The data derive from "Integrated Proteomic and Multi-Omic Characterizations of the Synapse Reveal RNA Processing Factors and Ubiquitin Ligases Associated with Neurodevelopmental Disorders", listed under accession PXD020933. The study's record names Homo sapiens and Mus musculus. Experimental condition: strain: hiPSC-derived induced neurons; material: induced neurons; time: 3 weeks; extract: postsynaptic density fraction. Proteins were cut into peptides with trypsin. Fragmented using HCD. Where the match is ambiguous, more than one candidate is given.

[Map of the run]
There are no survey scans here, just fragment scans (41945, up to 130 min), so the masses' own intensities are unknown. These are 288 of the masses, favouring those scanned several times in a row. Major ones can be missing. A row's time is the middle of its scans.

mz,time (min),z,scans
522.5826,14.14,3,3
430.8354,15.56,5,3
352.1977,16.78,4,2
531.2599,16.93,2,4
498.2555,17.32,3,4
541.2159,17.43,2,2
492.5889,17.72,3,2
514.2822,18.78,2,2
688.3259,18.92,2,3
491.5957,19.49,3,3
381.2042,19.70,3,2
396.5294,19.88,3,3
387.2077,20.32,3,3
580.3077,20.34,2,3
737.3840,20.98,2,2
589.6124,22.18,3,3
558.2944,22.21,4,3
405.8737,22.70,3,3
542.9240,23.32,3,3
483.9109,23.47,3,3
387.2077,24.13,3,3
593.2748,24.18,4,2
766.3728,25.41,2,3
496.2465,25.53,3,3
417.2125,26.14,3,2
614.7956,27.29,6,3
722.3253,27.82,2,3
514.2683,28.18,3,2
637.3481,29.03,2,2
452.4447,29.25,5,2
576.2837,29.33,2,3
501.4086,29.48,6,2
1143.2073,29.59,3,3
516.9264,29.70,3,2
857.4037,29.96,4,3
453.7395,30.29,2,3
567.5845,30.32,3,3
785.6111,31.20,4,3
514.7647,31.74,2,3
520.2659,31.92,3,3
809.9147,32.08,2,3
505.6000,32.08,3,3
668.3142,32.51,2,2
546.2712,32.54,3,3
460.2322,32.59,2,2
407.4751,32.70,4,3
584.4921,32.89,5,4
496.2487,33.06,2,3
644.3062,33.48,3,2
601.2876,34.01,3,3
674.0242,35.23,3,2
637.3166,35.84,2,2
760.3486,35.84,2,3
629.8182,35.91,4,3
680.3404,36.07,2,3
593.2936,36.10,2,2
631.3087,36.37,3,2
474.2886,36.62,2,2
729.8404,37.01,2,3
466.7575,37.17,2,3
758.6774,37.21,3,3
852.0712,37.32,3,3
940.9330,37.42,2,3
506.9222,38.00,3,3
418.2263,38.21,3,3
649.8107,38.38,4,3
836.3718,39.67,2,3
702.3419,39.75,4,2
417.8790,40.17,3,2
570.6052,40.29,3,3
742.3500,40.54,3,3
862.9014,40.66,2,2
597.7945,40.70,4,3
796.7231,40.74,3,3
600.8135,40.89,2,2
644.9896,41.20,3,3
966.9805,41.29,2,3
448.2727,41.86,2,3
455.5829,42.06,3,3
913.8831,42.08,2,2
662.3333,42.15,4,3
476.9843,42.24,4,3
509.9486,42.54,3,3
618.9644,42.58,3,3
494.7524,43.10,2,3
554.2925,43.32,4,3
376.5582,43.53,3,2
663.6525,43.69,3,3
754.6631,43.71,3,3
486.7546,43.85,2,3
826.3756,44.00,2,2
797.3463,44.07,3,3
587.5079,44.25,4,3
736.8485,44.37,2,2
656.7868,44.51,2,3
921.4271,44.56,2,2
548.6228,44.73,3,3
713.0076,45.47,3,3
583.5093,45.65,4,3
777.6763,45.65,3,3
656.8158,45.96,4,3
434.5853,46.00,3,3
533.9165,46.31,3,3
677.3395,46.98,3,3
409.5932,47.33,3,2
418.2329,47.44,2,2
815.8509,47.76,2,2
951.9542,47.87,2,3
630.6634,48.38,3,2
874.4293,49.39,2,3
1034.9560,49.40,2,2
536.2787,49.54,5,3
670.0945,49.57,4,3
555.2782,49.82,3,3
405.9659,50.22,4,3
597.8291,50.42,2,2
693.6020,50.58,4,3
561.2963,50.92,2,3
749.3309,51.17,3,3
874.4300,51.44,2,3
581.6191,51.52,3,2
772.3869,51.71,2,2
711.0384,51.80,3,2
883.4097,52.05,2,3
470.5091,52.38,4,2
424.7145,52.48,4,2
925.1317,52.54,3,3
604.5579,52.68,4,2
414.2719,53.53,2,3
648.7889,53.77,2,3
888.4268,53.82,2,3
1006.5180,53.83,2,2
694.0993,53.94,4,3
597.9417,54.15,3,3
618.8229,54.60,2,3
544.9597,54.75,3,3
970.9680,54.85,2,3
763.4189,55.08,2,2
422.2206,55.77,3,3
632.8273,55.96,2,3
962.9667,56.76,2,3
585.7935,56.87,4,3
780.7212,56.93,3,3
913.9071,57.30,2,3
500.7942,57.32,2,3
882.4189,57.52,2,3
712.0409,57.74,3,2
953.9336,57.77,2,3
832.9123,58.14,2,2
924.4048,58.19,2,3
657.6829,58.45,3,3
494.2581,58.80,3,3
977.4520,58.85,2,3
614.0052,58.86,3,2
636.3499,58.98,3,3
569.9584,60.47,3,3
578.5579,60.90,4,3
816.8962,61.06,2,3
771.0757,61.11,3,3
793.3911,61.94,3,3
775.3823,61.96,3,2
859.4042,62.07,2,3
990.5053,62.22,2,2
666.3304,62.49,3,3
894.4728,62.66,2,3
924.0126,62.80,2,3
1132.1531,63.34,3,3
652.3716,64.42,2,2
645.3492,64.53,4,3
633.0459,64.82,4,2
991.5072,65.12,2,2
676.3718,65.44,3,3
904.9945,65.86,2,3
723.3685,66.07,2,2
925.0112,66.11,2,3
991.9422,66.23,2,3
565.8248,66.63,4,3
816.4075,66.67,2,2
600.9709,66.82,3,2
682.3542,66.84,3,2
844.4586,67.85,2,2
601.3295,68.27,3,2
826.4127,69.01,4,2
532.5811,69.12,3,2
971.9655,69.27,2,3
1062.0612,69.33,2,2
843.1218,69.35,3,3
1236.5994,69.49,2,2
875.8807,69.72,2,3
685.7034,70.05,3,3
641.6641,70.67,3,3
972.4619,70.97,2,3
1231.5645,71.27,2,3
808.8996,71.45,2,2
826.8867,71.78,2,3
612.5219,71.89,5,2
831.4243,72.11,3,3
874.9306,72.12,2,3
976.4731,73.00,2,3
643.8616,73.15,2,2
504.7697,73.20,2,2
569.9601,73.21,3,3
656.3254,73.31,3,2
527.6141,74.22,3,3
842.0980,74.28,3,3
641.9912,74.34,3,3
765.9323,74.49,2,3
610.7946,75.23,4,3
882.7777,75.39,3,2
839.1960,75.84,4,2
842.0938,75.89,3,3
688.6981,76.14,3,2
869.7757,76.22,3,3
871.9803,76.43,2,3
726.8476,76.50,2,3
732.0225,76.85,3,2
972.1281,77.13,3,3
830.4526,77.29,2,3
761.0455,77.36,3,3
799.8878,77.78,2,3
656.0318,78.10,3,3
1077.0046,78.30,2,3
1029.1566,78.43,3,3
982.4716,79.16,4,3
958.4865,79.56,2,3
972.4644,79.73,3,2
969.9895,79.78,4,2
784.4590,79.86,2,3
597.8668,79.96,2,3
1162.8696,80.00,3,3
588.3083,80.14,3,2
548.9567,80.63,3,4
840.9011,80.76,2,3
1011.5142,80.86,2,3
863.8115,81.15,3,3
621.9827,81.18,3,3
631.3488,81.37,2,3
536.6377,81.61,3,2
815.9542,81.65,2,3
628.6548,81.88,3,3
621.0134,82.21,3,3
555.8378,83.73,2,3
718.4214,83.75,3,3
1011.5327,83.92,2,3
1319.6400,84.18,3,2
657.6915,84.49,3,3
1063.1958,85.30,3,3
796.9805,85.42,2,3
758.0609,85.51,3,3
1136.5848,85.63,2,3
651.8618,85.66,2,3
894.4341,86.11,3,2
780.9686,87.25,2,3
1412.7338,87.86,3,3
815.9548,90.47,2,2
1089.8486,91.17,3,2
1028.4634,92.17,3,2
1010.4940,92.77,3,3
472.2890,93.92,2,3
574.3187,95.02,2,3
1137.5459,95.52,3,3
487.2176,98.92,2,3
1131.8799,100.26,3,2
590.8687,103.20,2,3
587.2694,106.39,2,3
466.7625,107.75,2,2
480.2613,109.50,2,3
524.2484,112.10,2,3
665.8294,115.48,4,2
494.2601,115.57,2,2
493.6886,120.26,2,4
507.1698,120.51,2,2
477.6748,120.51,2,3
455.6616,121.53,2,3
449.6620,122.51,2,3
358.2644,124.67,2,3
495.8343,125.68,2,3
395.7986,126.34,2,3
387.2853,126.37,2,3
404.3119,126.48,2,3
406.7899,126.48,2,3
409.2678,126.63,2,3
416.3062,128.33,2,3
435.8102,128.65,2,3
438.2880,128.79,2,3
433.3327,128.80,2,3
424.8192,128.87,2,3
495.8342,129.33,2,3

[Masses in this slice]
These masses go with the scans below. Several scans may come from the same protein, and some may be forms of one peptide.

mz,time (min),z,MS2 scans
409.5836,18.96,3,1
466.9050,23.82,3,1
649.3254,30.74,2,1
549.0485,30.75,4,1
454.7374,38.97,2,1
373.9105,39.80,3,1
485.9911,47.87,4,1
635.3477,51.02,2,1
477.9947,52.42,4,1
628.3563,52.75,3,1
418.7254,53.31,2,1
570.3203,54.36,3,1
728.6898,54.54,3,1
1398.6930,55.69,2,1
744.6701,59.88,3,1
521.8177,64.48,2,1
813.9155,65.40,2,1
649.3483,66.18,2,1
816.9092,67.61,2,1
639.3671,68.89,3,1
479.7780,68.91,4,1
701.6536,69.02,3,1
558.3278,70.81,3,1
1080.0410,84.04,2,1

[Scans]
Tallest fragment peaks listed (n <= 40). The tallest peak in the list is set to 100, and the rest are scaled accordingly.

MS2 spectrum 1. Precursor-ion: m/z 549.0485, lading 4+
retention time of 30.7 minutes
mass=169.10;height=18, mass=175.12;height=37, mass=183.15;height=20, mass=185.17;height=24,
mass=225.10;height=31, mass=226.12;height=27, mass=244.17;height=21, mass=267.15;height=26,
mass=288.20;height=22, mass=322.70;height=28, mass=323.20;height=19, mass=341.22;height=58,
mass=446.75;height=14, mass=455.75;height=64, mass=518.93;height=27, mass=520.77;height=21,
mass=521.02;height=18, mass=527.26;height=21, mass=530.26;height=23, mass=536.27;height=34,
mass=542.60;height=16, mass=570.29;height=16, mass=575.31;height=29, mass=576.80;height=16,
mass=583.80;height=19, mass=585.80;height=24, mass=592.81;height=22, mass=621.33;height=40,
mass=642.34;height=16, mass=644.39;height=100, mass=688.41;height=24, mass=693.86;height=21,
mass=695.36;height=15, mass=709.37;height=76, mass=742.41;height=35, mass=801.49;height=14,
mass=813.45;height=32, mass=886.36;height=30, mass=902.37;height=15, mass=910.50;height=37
Fragment ions:
y2+	244.17
y3+	341.22
y7+	742.41
y8+	813.45
y9+	910.50
y9++	455.75
y20++++	520.77
b11++	592.81
b12++	642.34
y9-H2O++	446.75
b11-H2O++	583.80
a2+	183.15
internal PAG	226.12
internal PAGSEK	570.29
y20++++ 13C	521.02
ID: LPQASPRPYSSVPAGSEKPPK
Conf.: fairly high, 90%

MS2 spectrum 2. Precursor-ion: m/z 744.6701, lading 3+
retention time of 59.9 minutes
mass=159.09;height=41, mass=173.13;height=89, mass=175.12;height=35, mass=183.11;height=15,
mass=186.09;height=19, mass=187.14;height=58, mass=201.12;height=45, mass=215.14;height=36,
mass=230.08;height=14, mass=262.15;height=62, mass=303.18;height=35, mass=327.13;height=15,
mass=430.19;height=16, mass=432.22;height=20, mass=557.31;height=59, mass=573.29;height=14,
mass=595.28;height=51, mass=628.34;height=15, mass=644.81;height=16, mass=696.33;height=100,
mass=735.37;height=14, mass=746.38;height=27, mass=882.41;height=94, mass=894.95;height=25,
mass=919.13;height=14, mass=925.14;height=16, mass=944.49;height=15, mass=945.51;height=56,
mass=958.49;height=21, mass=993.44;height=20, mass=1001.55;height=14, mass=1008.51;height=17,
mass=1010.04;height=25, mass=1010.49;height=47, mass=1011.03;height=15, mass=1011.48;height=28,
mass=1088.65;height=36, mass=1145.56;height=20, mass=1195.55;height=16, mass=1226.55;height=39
Fragment ions:
y1+	175.12
y2+	303.18
y3+	432.22
y4+	595.28
y5+	696.33
y6+	882.41
y9+	1195.55
b2+	201.12
b4+	430.19
y7-NH3+	993.44
b2-H2O+	183.11
a2+	173.13
internal GQ	186.09
internal ND	230.08
immonium W	159.09
ID: TVNDLEDSYGQQWTYEQR
Conf.: high, 99%

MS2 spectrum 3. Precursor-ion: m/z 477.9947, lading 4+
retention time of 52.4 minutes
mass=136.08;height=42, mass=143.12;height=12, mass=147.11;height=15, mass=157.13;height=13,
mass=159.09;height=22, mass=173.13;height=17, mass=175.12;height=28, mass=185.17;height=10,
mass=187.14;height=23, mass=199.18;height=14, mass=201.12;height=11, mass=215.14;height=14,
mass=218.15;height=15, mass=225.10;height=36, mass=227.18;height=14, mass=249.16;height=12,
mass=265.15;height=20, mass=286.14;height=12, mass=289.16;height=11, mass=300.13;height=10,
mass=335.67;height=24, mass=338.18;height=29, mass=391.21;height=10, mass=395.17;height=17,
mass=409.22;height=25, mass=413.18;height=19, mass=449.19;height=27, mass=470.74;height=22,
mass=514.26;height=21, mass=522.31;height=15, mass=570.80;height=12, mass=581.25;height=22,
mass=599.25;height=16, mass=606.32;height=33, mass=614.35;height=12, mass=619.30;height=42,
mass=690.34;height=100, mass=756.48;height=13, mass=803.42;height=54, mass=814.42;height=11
Fragment ions:
y1+	175.12
y2+	289.16
y3+	449.19
y3++	225.10
y5+	619.30
y6+	690.34
y7+	803.42
y8++	470.74
y9++	514.26
y10++	570.80
y11++	606.32
b4+	413.18
b5+	599.25
b5++	300.13
b4-H2O+	395.17
b5-H2O+	581.25
internal LS-CO	173.13
internal LS	201.12
internal LSH	338.18
internal ALSH	409.22
immonium W	159.09
ID: SSHTWVALSHIAGLC(cam)NR
Conf.: high, 99%

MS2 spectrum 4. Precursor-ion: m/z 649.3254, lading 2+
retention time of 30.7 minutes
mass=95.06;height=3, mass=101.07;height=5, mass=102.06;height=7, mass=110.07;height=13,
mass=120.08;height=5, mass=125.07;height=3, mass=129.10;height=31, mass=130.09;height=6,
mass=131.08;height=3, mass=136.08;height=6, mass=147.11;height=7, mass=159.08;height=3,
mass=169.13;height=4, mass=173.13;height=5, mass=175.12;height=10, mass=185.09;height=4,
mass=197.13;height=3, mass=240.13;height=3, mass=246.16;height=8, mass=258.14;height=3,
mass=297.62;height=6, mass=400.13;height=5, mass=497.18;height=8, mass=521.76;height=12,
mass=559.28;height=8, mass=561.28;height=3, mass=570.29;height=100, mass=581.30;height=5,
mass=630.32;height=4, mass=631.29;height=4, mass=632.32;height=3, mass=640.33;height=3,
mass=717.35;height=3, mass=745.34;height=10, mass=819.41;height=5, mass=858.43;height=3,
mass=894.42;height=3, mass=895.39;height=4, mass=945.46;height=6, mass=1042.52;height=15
Fragment ions:
y1+	175.12
y2+	246.16
y5+	559.28
y7+	745.34
y8+	858.43
y9+	945.46
y10+	1042.52
y10++	521.76
y11++	570.29
b2+	159.08
y11-H2O++	561.28
a2+	131.08
internal PS	185.09
internal SLG-H2O	240.13
internal SLG	258.14
internal PPSLGE	581.30
immonium E	102.06
ID: SAPPSLGEPSEAR
Conf.: high, 99%

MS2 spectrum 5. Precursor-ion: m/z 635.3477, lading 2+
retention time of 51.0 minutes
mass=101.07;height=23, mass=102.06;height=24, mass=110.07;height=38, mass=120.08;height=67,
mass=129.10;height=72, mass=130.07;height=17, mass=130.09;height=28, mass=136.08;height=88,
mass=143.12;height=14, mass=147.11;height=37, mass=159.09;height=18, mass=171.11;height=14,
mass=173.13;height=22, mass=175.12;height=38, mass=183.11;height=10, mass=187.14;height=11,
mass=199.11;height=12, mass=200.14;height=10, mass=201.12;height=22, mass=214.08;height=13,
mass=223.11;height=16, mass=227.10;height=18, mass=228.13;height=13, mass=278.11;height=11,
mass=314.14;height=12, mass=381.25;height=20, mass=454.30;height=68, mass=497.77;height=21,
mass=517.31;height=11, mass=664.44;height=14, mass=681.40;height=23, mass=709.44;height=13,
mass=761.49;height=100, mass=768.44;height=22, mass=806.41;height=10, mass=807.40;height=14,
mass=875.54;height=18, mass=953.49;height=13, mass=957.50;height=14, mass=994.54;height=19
Fragment ions:
y1+	147.11
y4+	454.30
y6+	664.44
y7+	761.49
y7++	381.25
y8+	875.54
y1-H2O+	129.10
y1-NH3+	130.09
b3-H2O+	214.08
immonium Y	136.08
ID: GSSYNPPLPPLK
Conf.: fairly high, 90%

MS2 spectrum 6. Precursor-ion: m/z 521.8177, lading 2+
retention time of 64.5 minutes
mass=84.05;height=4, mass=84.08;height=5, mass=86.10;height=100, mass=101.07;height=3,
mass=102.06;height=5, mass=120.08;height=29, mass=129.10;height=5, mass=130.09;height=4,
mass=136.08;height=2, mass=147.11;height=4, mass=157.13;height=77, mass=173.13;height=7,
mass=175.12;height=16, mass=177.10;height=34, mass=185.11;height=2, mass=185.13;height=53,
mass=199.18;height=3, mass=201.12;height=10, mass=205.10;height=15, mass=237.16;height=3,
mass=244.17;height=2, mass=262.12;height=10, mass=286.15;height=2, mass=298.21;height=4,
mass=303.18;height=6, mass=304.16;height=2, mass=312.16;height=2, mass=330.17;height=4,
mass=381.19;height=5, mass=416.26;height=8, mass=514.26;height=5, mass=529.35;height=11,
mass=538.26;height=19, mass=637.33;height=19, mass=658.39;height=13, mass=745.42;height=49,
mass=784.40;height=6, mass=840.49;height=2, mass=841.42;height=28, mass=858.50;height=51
Fragment ions:
y1+	175.12
y2+	303.18
y3+	416.26
y4+	529.35
y5+	658.39
y6+	745.42
y7+	858.50
b2+	185.13
b3+	298.21
y2-NH3+	286.15
y7-H2O+	840.49
a2+	157.13
internal LS-CO	173.13
internal LS	201.12
internal LSE-H2O	312.16
internal LSE	330.17
immonium E-H2O	84.05
immonium L/I	86.10
immonium Q	101.07
immonium E	102.06
ID: AILSELLQR
Conf.: high, 99%

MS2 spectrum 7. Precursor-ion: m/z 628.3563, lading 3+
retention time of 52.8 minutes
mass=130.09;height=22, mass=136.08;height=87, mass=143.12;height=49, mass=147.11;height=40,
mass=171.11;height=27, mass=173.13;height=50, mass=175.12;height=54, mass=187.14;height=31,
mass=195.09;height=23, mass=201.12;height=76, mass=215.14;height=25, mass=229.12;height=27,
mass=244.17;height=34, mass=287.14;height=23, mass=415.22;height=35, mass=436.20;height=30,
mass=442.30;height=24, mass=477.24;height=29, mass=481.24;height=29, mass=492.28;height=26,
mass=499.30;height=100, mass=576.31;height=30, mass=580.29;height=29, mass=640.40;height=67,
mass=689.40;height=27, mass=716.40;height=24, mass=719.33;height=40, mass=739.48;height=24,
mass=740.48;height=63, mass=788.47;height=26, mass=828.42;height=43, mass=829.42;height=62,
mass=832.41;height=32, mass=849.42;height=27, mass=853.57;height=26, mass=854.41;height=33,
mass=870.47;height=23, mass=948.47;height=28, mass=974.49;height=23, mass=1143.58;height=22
Fragment ions:
y1+	175.12
y4+	499.30
y6+	740.48
b2+	195.09
b6+	580.29
b11+	1143.58
b9-H2O+	849.42
immonium Y	136.08
ID: HGLANSISSYLIKPVQR
Conf.: fairly high, 90%

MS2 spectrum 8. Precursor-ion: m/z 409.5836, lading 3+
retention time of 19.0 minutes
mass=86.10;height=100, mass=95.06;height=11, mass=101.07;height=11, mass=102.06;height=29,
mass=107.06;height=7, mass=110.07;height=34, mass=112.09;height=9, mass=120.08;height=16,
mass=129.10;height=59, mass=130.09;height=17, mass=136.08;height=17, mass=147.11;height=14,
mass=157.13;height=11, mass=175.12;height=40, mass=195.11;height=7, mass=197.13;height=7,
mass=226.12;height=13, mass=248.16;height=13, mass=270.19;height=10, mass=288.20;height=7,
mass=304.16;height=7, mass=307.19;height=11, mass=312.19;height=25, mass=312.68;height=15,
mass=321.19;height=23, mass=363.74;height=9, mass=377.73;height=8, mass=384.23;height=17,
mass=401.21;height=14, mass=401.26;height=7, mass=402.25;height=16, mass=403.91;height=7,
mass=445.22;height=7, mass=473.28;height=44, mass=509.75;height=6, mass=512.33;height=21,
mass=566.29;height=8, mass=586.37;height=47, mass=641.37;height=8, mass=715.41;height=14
Fragment ions:
y1+	175.12
y2+	288.20
y3+	402.25
y4+	473.28
y5+	586.37
y6+	715.41
b2+	270.19
b3+	384.23
b4+	512.33
b5+	641.37
b5++	321.19
b6++	377.73
b4-NH3++	248.16
b5-H2O++	312.19
b5-NH3++	312.68
parent-NH3+++	403.91
immonium L/I	86.10
immonium E	102.06
immonium R-NH3	112.09
ID: RINKELANIR
Conf.: high, 99%

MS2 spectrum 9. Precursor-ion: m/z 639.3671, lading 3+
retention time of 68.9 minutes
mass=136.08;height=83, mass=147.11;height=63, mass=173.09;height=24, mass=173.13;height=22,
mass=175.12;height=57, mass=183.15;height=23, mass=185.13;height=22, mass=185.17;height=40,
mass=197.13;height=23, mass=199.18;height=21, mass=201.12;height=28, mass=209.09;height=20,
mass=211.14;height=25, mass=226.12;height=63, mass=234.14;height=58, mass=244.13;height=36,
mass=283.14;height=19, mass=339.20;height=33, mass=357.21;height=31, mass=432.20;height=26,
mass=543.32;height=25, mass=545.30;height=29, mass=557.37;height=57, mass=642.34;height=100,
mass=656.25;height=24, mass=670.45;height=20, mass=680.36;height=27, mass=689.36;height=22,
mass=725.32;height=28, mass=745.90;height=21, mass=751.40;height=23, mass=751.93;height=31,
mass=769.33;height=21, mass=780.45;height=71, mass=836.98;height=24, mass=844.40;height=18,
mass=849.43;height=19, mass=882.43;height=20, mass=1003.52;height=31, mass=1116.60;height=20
Fragment ions:
y1+	147.11
y2+	234.14
y5+	557.37
y6+	670.45
y14++	751.93
y15++	780.45
y16++	836.98
b2+	244.13
b3+	357.21
b13++	680.36
b2-H2O+	226.12
b3-H2O+	339.20
ID: DKLGPAAEIDHVIPLISK
Conf.: fairly high, 90%

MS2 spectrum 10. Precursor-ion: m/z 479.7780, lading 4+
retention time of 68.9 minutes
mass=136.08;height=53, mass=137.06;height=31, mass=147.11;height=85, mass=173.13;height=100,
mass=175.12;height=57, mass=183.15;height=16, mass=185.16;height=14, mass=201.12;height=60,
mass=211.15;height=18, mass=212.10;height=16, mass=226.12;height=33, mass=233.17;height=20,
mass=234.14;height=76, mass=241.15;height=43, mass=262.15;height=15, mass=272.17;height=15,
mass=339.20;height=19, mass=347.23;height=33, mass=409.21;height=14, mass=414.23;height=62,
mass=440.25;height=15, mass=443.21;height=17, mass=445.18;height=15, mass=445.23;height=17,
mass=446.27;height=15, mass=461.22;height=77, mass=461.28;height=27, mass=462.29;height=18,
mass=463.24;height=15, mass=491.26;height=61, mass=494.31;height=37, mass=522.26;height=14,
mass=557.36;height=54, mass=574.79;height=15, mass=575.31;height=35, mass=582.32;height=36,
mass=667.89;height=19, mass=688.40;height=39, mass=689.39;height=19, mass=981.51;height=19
Same neutral mass as scan 9, in a different charge state and at about the same time. Shared peaks include that scan's y1+, y2+ and y5+.
Fragment ions:
y1+	147.11
y2+	234.14
y3+	347.23
y5+	557.36
y12++	667.89
b4+	414.23
b6+	582.32
b2-H2O+	226.12
b3-H2O+	339.20
ID: DKLGPAAEIDHVIPLISK
Conf.: fairly high, 90%

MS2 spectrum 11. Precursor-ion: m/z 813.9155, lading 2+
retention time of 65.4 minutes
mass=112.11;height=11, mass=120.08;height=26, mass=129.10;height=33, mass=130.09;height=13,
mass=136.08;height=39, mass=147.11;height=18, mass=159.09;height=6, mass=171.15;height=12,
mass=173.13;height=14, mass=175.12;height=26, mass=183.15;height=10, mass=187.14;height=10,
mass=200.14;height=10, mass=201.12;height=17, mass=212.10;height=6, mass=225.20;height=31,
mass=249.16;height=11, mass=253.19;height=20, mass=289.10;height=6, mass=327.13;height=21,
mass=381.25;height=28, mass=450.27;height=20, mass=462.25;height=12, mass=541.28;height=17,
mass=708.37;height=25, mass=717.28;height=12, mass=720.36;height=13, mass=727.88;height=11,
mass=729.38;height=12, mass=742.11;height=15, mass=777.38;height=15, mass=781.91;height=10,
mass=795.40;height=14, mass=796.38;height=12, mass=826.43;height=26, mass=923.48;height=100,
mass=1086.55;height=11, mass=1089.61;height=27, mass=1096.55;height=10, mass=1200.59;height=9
Fragment ions:
y1+	147.11
y7+	729.38
y8+	826.43
y9+	923.48
y9++	462.25
y10+	1086.55
b2+	253.19
b3+	381.25
b4+	541.28
y1-H2O+	129.10
y1-NH3+	130.09
a1+	112.11
a2+	225.20
internal QC(cam)	289.10
immonium Y	136.08
ID: (+26)-LLQC(cam)YPPPEDAAVK
Conf.: fairly high, 85%

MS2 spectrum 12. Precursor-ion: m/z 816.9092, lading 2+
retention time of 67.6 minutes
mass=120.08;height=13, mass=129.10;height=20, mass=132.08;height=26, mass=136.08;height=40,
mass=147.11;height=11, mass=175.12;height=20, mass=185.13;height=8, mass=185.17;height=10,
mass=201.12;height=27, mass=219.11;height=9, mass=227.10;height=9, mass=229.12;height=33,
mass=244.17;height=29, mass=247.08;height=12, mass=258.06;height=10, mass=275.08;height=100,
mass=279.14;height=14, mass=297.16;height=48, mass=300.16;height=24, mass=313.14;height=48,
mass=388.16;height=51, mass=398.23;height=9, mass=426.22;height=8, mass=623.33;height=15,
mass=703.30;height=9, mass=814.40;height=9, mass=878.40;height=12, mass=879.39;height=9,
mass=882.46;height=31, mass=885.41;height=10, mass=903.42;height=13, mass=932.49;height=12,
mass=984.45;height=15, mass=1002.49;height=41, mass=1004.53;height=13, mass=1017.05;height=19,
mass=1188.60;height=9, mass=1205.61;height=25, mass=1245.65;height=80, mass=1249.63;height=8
Fragment ions:
y1+	147.11
y2+	244.17
y12+	1245.65
y12++	623.33
b2+	275.08
b3+	388.16
y1-H2O+	129.10
b2-NH3+	258.06
a2+	247.08
immonium F	120.08
ID: NC(cam)IPGSADFQSLVPK
Conf.: fairly high, 90%

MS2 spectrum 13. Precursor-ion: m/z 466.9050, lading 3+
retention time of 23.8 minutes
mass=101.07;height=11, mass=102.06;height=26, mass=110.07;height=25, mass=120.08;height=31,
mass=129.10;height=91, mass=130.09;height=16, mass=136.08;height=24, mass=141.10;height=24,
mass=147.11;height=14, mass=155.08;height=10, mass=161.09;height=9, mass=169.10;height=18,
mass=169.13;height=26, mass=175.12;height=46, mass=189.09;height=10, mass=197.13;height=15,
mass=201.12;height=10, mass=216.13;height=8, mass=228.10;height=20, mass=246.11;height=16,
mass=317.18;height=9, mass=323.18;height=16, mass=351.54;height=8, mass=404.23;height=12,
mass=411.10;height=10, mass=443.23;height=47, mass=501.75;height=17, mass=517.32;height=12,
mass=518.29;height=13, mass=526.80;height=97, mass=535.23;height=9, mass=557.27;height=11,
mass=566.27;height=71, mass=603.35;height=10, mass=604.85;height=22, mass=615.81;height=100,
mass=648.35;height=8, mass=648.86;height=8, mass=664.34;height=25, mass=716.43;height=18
Fragment ions:
y1+	175.12
y5++	323.18
y8++	501.75
y9++	566.27
y10++	615.81
y11++	664.34
y11+++	443.23
b2+	169.10
y9-H2O++	557.27
a2+	141.10
immonium Q	101.07
immonium E	102.06
ID: APVEELDREGQR
Conf.: high, 99%

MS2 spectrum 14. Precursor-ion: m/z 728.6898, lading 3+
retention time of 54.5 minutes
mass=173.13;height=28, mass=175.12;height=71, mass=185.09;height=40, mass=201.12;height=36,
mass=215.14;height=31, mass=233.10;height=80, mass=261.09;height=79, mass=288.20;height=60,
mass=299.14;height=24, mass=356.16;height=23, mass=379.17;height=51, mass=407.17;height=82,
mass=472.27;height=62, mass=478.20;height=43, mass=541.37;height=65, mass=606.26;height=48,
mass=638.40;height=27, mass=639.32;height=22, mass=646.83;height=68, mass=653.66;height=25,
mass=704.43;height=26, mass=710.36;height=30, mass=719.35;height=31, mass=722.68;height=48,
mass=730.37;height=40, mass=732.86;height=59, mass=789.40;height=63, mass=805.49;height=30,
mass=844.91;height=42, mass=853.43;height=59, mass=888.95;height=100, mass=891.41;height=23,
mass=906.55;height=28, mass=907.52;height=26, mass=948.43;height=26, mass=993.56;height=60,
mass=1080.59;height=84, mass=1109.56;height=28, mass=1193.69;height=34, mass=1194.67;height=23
Fragment ions: no assignments
ID: not identified

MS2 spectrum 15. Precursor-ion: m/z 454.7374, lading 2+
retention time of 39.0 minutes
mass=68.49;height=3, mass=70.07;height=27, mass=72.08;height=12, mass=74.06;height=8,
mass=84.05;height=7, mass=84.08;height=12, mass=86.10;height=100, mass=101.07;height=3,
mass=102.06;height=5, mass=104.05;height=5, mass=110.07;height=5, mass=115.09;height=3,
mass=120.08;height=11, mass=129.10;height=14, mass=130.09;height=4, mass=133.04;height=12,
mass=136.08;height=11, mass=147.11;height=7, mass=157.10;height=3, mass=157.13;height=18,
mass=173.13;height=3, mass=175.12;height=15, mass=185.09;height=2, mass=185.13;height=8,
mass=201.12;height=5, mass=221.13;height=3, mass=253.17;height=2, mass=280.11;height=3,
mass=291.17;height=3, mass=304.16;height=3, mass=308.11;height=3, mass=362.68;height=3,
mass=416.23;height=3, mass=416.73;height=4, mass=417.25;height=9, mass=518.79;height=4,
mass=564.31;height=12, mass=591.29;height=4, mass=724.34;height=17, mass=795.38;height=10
Fragment ions:
y1+	175.12
y2+	304.16
y3+	417.25
y4+	564.31
y5+	724.34
y5++	362.68
y6+	795.38
b2+	185.13
a2+	157.13
internal C(cam)F-CO	280.11
internal C(cam)F	308.11
immonium E-H2O	84.05
immonium L/I	86.10
immonium E	102.06
immonium F	120.08
immonium C(cam)	133.04
ID: LAC(cam)FIER
Conf.: high, 99%

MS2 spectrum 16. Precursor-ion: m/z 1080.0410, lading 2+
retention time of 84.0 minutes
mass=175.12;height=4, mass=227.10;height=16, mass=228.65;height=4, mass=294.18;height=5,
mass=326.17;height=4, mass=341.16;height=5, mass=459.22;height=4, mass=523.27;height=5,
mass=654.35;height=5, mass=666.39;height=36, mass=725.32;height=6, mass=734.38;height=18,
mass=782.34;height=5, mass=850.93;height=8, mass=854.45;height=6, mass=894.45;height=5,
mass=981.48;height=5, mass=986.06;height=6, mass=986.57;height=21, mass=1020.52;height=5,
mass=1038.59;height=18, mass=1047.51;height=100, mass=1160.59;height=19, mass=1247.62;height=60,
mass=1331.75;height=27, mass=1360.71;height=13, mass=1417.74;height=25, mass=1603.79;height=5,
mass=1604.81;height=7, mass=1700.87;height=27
Fragment ions:
y1+	175.12
y6+	734.38
y9+	1047.51
y10+	1160.59
y11+	1247.62
y12+	1360.71
y13+	1417.74
y14+	1603.79
y15+	1700.87
y15++	850.93
b5+	459.22
b7-NH3+	725.32
b8-NH3+	782.34
b9-H2O+	894.45
b10-H2O+	981.48
internal EP	227.10
internal PWG	341.16
internal PWGISL	654.35
y14+ 13C	1604.81
ID: VSASNPWGISLPSEPSEFVR
Conf.: fairly high, 90%

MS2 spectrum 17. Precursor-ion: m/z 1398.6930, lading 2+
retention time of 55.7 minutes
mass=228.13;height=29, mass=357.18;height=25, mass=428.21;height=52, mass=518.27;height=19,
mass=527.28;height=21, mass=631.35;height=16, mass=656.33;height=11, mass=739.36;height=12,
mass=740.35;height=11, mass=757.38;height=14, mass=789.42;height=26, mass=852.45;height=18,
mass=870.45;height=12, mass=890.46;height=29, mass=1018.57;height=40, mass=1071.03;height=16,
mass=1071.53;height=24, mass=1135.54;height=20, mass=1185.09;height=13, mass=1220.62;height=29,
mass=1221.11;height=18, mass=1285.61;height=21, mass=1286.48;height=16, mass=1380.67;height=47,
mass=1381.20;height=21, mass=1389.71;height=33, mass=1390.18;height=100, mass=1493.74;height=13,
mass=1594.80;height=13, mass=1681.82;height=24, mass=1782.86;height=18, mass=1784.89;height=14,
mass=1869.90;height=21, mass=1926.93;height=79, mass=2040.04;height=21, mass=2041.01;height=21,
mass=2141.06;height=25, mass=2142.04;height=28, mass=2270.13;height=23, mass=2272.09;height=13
Fragment ions:
y4+	518.27
y5+	631.35
y7+	789.42
y8+	890.46
y9+	1018.57
y11+	1220.62
y12+	1380.67
y13+	1493.74
y14+	1594.80
y15+	1681.82
y16+	1782.86
y17+	1869.90
y18+	1926.93
y19+	2040.04
y20+	2141.06
y20++	1071.03
y21+	2270.13
y21++	1135.54
y22++	1185.09
b2+	228.13
b3+	357.18
b4+	428.21
b5+	527.28
b6+	656.33
b7+	757.38
b8+	870.45
b7-H2O+	739.36
b7-NH3+	740.35
b8-H2O+	852.45
b13-H2O+	1285.61
parent-H2O++	1389.71
parent-NH3++	1390.18
y20++ 13C	1071.53
ID: NLEAVETLGSTSTIC(cam)SDKTGTLTQNR
Conf.: high, 99%

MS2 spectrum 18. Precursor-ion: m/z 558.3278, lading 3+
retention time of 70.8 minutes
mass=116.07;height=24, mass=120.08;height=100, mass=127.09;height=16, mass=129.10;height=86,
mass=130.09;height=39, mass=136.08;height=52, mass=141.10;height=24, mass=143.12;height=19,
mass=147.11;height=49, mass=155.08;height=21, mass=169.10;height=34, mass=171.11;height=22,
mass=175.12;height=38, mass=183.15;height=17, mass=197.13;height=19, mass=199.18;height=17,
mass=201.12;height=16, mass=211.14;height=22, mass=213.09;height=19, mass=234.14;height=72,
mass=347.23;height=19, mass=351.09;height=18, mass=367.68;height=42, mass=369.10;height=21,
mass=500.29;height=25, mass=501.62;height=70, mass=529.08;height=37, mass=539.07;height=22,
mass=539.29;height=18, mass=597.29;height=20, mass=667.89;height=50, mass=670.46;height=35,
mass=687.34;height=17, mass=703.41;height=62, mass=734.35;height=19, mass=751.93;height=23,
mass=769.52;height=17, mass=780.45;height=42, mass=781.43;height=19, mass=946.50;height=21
Relative to scan 9, the neutral mass is about 243.12 Da lighter. The peaks in common include that scan's y1+, y2+, y6+, y14++ and y15++.
Fragment ions:
y1+	147.11
y2+	234.14
y3+	347.23
y6+	670.46
y7+	769.52
y12++	667.89
y13++	703.41
y14++	751.93
y14+++	501.62
y15++	780.45
b2+	171.11
b6+	539.29
y1-H2O+	129.10
y1-NH3+	130.09
a2+	143.12
internal PAAEID	597.29
ID: LGPAAEIDHVIPLISK
Conf.: high, 99%

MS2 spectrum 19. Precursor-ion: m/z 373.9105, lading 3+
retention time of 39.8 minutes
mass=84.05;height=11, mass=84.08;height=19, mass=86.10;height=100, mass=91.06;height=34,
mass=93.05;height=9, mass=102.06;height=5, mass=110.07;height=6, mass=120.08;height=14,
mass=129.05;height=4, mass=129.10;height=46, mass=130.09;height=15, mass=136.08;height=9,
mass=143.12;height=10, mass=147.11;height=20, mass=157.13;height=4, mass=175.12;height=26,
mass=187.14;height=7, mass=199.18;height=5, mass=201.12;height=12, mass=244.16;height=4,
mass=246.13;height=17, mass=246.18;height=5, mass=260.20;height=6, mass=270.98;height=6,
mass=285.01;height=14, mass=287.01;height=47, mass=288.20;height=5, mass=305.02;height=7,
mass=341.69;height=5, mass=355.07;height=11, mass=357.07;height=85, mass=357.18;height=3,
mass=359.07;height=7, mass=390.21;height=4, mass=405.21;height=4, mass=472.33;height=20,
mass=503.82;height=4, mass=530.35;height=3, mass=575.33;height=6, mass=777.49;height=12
Fragment ions:
y1+	147.11
y2+	260.20
y3++	187.14
y6+	777.49
y8++	503.82
y1-H2O+	129.10
y1-NH3+	130.09
immonium Q-NH3	84.05
immonium K-NH3	84.08
immonium L/I	86.10
immonium Y	136.08
ID: ITKYQLLLK
Conf.: high, 99%

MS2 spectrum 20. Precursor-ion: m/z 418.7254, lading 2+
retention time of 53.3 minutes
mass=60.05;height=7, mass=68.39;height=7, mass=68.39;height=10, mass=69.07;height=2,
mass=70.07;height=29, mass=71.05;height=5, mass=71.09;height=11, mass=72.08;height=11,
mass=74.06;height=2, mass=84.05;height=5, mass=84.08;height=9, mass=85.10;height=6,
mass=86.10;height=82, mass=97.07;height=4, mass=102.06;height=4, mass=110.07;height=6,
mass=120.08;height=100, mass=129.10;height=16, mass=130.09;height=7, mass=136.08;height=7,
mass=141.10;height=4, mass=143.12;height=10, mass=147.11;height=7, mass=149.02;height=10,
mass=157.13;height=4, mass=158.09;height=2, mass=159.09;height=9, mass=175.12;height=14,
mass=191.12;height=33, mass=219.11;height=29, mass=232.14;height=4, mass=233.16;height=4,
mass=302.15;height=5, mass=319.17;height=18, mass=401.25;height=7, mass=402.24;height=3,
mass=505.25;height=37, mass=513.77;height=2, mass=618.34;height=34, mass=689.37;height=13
Fragment ions:
y1+	175.12
y2+	232.14
y3+	319.17
y4+	505.25
y5+	618.34
y6+	689.37
b2+	219.11
y1-NH3+	158.09
y3-NH3+	302.15
a2+	191.12
immonium S	60.05
immonium L/I	86.10
immonium F	120.08
immonium W	159.09
ID: FALWSGR
Conf.: high, 99%

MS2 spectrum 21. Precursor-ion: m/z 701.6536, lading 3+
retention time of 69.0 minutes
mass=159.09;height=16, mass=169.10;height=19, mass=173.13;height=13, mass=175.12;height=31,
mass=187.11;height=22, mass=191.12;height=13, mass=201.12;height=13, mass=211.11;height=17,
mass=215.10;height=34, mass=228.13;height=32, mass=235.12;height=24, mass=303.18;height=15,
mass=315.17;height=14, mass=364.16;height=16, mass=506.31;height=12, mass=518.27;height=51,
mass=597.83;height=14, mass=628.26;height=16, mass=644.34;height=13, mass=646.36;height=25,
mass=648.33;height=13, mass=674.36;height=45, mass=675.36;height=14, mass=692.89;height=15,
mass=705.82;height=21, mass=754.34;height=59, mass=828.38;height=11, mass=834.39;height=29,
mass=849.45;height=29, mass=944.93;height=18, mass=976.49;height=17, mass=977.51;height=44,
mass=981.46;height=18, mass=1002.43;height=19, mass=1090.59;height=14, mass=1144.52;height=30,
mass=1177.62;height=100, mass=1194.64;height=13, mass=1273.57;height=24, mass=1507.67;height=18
Fragment ions:
y1+	175.12
y5+	518.27
y7+	674.36
y8+	834.39
y9+	981.46
y10+	1144.52
y11+	1273.57
y12++	705.82
y13+	1507.67
y13++	754.34
y16++	944.93
y17++	1002.43
b2+	215.10
a2+	187.11
internal PH	235.12
internal PHE	364.16
ID: VDFSFPHEYFC(cam)GVSNAAR
Conf.: high, 99%

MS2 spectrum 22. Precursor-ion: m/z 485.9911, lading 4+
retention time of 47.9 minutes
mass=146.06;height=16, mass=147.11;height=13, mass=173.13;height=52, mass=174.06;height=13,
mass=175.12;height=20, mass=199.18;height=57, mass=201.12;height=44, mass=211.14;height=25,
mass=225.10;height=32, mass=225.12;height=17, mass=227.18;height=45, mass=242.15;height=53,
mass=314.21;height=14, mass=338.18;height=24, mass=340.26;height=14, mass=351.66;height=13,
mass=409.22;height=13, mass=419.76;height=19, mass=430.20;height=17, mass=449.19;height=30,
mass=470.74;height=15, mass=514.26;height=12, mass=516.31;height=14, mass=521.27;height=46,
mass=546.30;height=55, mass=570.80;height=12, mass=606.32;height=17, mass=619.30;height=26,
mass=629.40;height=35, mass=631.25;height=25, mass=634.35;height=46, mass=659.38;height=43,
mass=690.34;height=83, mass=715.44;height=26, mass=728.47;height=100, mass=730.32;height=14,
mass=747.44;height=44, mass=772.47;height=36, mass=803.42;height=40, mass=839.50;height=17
Compared with scan 3, the neutral mass is about 31.99 Da heavier. The peaks in common include that scan's y3++, y5+, y6+, y7+, y8++, y9++, y10++ and y11++. Moved by the same mass: that scan's b5+ to 631.25.
Fragment ions:
y1+	175.12
y3+	449.19
y3++	225.10
y5+	619.30
y6+	690.34
y7+	803.42
y8++	470.74
y9++	514.26
y10++	570.80
y11++	606.32
b5+	631.25
b6+	730.32
internal IAG	242.15
internal LSH	338.18
internal ALSH	409.22
ID: SSHTW(diox)VALSHIAGLC(cam)NR
Conf.: fairly high, 85%

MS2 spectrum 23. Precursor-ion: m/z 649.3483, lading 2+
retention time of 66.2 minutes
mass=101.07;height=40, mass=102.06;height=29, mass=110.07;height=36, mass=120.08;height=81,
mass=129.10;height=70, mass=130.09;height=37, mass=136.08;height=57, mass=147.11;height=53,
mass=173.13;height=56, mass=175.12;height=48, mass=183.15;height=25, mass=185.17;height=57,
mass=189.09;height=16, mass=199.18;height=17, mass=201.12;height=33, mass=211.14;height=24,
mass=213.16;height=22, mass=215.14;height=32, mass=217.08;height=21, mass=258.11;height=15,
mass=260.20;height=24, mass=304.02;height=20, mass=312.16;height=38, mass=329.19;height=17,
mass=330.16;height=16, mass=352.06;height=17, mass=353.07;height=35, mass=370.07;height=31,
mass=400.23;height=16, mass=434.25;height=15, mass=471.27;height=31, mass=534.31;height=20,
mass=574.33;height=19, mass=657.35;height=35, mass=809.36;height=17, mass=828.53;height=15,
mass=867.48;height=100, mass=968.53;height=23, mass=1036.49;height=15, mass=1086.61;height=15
Fragment ions:
y1+	175.12
y3+	329.19
y4+	400.23
y5+	471.27
y6+	657.35
y8+	867.48
y8++	434.25
y9+	968.53
b2+	217.08
b3+	330.16
b3-H2O+	312.16
a2+	189.09
ID: DTITPLWAAPGR
Conf.: high, 99%

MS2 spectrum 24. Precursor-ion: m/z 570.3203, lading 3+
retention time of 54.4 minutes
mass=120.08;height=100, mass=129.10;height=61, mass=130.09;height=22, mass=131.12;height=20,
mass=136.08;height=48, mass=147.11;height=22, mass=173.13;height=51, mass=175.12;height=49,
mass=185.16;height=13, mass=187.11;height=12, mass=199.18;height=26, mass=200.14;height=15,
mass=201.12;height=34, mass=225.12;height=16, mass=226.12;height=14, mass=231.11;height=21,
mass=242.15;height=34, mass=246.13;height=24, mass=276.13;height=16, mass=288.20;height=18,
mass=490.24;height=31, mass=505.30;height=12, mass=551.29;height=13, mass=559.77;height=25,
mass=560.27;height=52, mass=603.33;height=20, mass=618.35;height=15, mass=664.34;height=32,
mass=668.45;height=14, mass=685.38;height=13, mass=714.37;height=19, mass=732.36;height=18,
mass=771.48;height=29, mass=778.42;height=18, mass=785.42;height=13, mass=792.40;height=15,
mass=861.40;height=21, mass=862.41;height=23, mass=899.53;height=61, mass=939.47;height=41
Fragment ions:
y1+	147.11
y5+	618.35
b2++	129.10
y1-NH3+	130.09
immonium F	120.08
ID: KKEFIMAELLQTEK selected as M+1
Conf.: low, 50%

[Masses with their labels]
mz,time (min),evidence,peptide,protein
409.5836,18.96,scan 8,RINKELANIR,AP2A1 (or a close relative)
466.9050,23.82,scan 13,APVEELDREGQR,KALRN
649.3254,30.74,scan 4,SAPPSLGEPSEAR,KALRN
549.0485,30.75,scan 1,LPQASPRPYSSVPAGSEKPPK,KALRN
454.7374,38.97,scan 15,LAC(cam)FIER,KALRN
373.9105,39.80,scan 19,ITKYQLLLK,KALRN (or a close relative)
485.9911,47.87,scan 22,SSHTW(diox)VALSHIAGLC(cam)NR,ATP1A3
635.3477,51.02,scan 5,GSSYNPPLPPLK,KALRN
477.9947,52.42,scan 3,SSHTWVALSHIAGLC(cam)NR,ATP1A3
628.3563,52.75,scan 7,HGLANSISSYLIKPVQR,KALRN (or a close relative)
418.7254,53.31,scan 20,FALWSGR,KALRN
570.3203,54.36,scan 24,KKEFIMAELLQTEK selected as M+1 (only a guess),"KALRN, if the peptide is right"
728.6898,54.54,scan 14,no label,-
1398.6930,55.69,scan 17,NLEAVETLGSTSTIC(cam)SDKTGTLTQNR,ATP1A3 (or a close relative)
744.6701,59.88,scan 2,TVNDLEDSYGQQWTYEQR,ATP1A3
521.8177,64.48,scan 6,AILSELLQR,KALRN
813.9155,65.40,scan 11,(+26)-LLQC(cam)YPPPEDAAVK,AP2A1
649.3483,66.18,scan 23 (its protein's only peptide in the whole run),DTITPLWAAPGR,MAPK8IP2 (rests on one peptide)
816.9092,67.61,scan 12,NC(cam)IPGSADFQSLVPK,KALRN
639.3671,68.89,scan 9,DKLGPAAEIDHVIPLISK,KALRN
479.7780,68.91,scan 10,DKLGPAAEIDHVIPLISK,KALRN
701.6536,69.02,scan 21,VDFSFPHEYFC(cam)GVSNAAR,KALRN
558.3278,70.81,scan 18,LGPAAEIDHVIPLISK,KALRN
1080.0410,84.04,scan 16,VSASNPWGISLPSEPSEFVR,KALRN

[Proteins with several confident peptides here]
- Scans 1, 4, 5, 6, 7, 9, 10, 12, 13, 15, 16, 18, 19, 20 and 21: 14 peptides of Kalirin (KALRN, O60229). These scans cover residues 240-251, 266-280, 710-722, 1037-1054, 1103-1111, 1401-1426, 1544-1550, 2258-2290, 2642-2661, 2895-2912 and 2955-2961 of its 2986 residues. 2 of the peptides could also come from a close relative. Scan 24 may belong here too.
- Scans 2, 3, 17 and 22: 3 peptides of Sodium/potassium-transporting ATPase subunit alpha-3 (ATP1A3, P13637). These scans cover residues 350-375, 404-420 and 884-901 of its 1013 residues. 1 of the peptides could also come from a close relative.
- Scans 8 and 11: 2 peptides of AP-2 complex subunit alpha-1 (AP2A1, O95782). These scans cover residues 32-41 and 264-277 of its 977 residues. 1 of the peptides could also come from a close relative.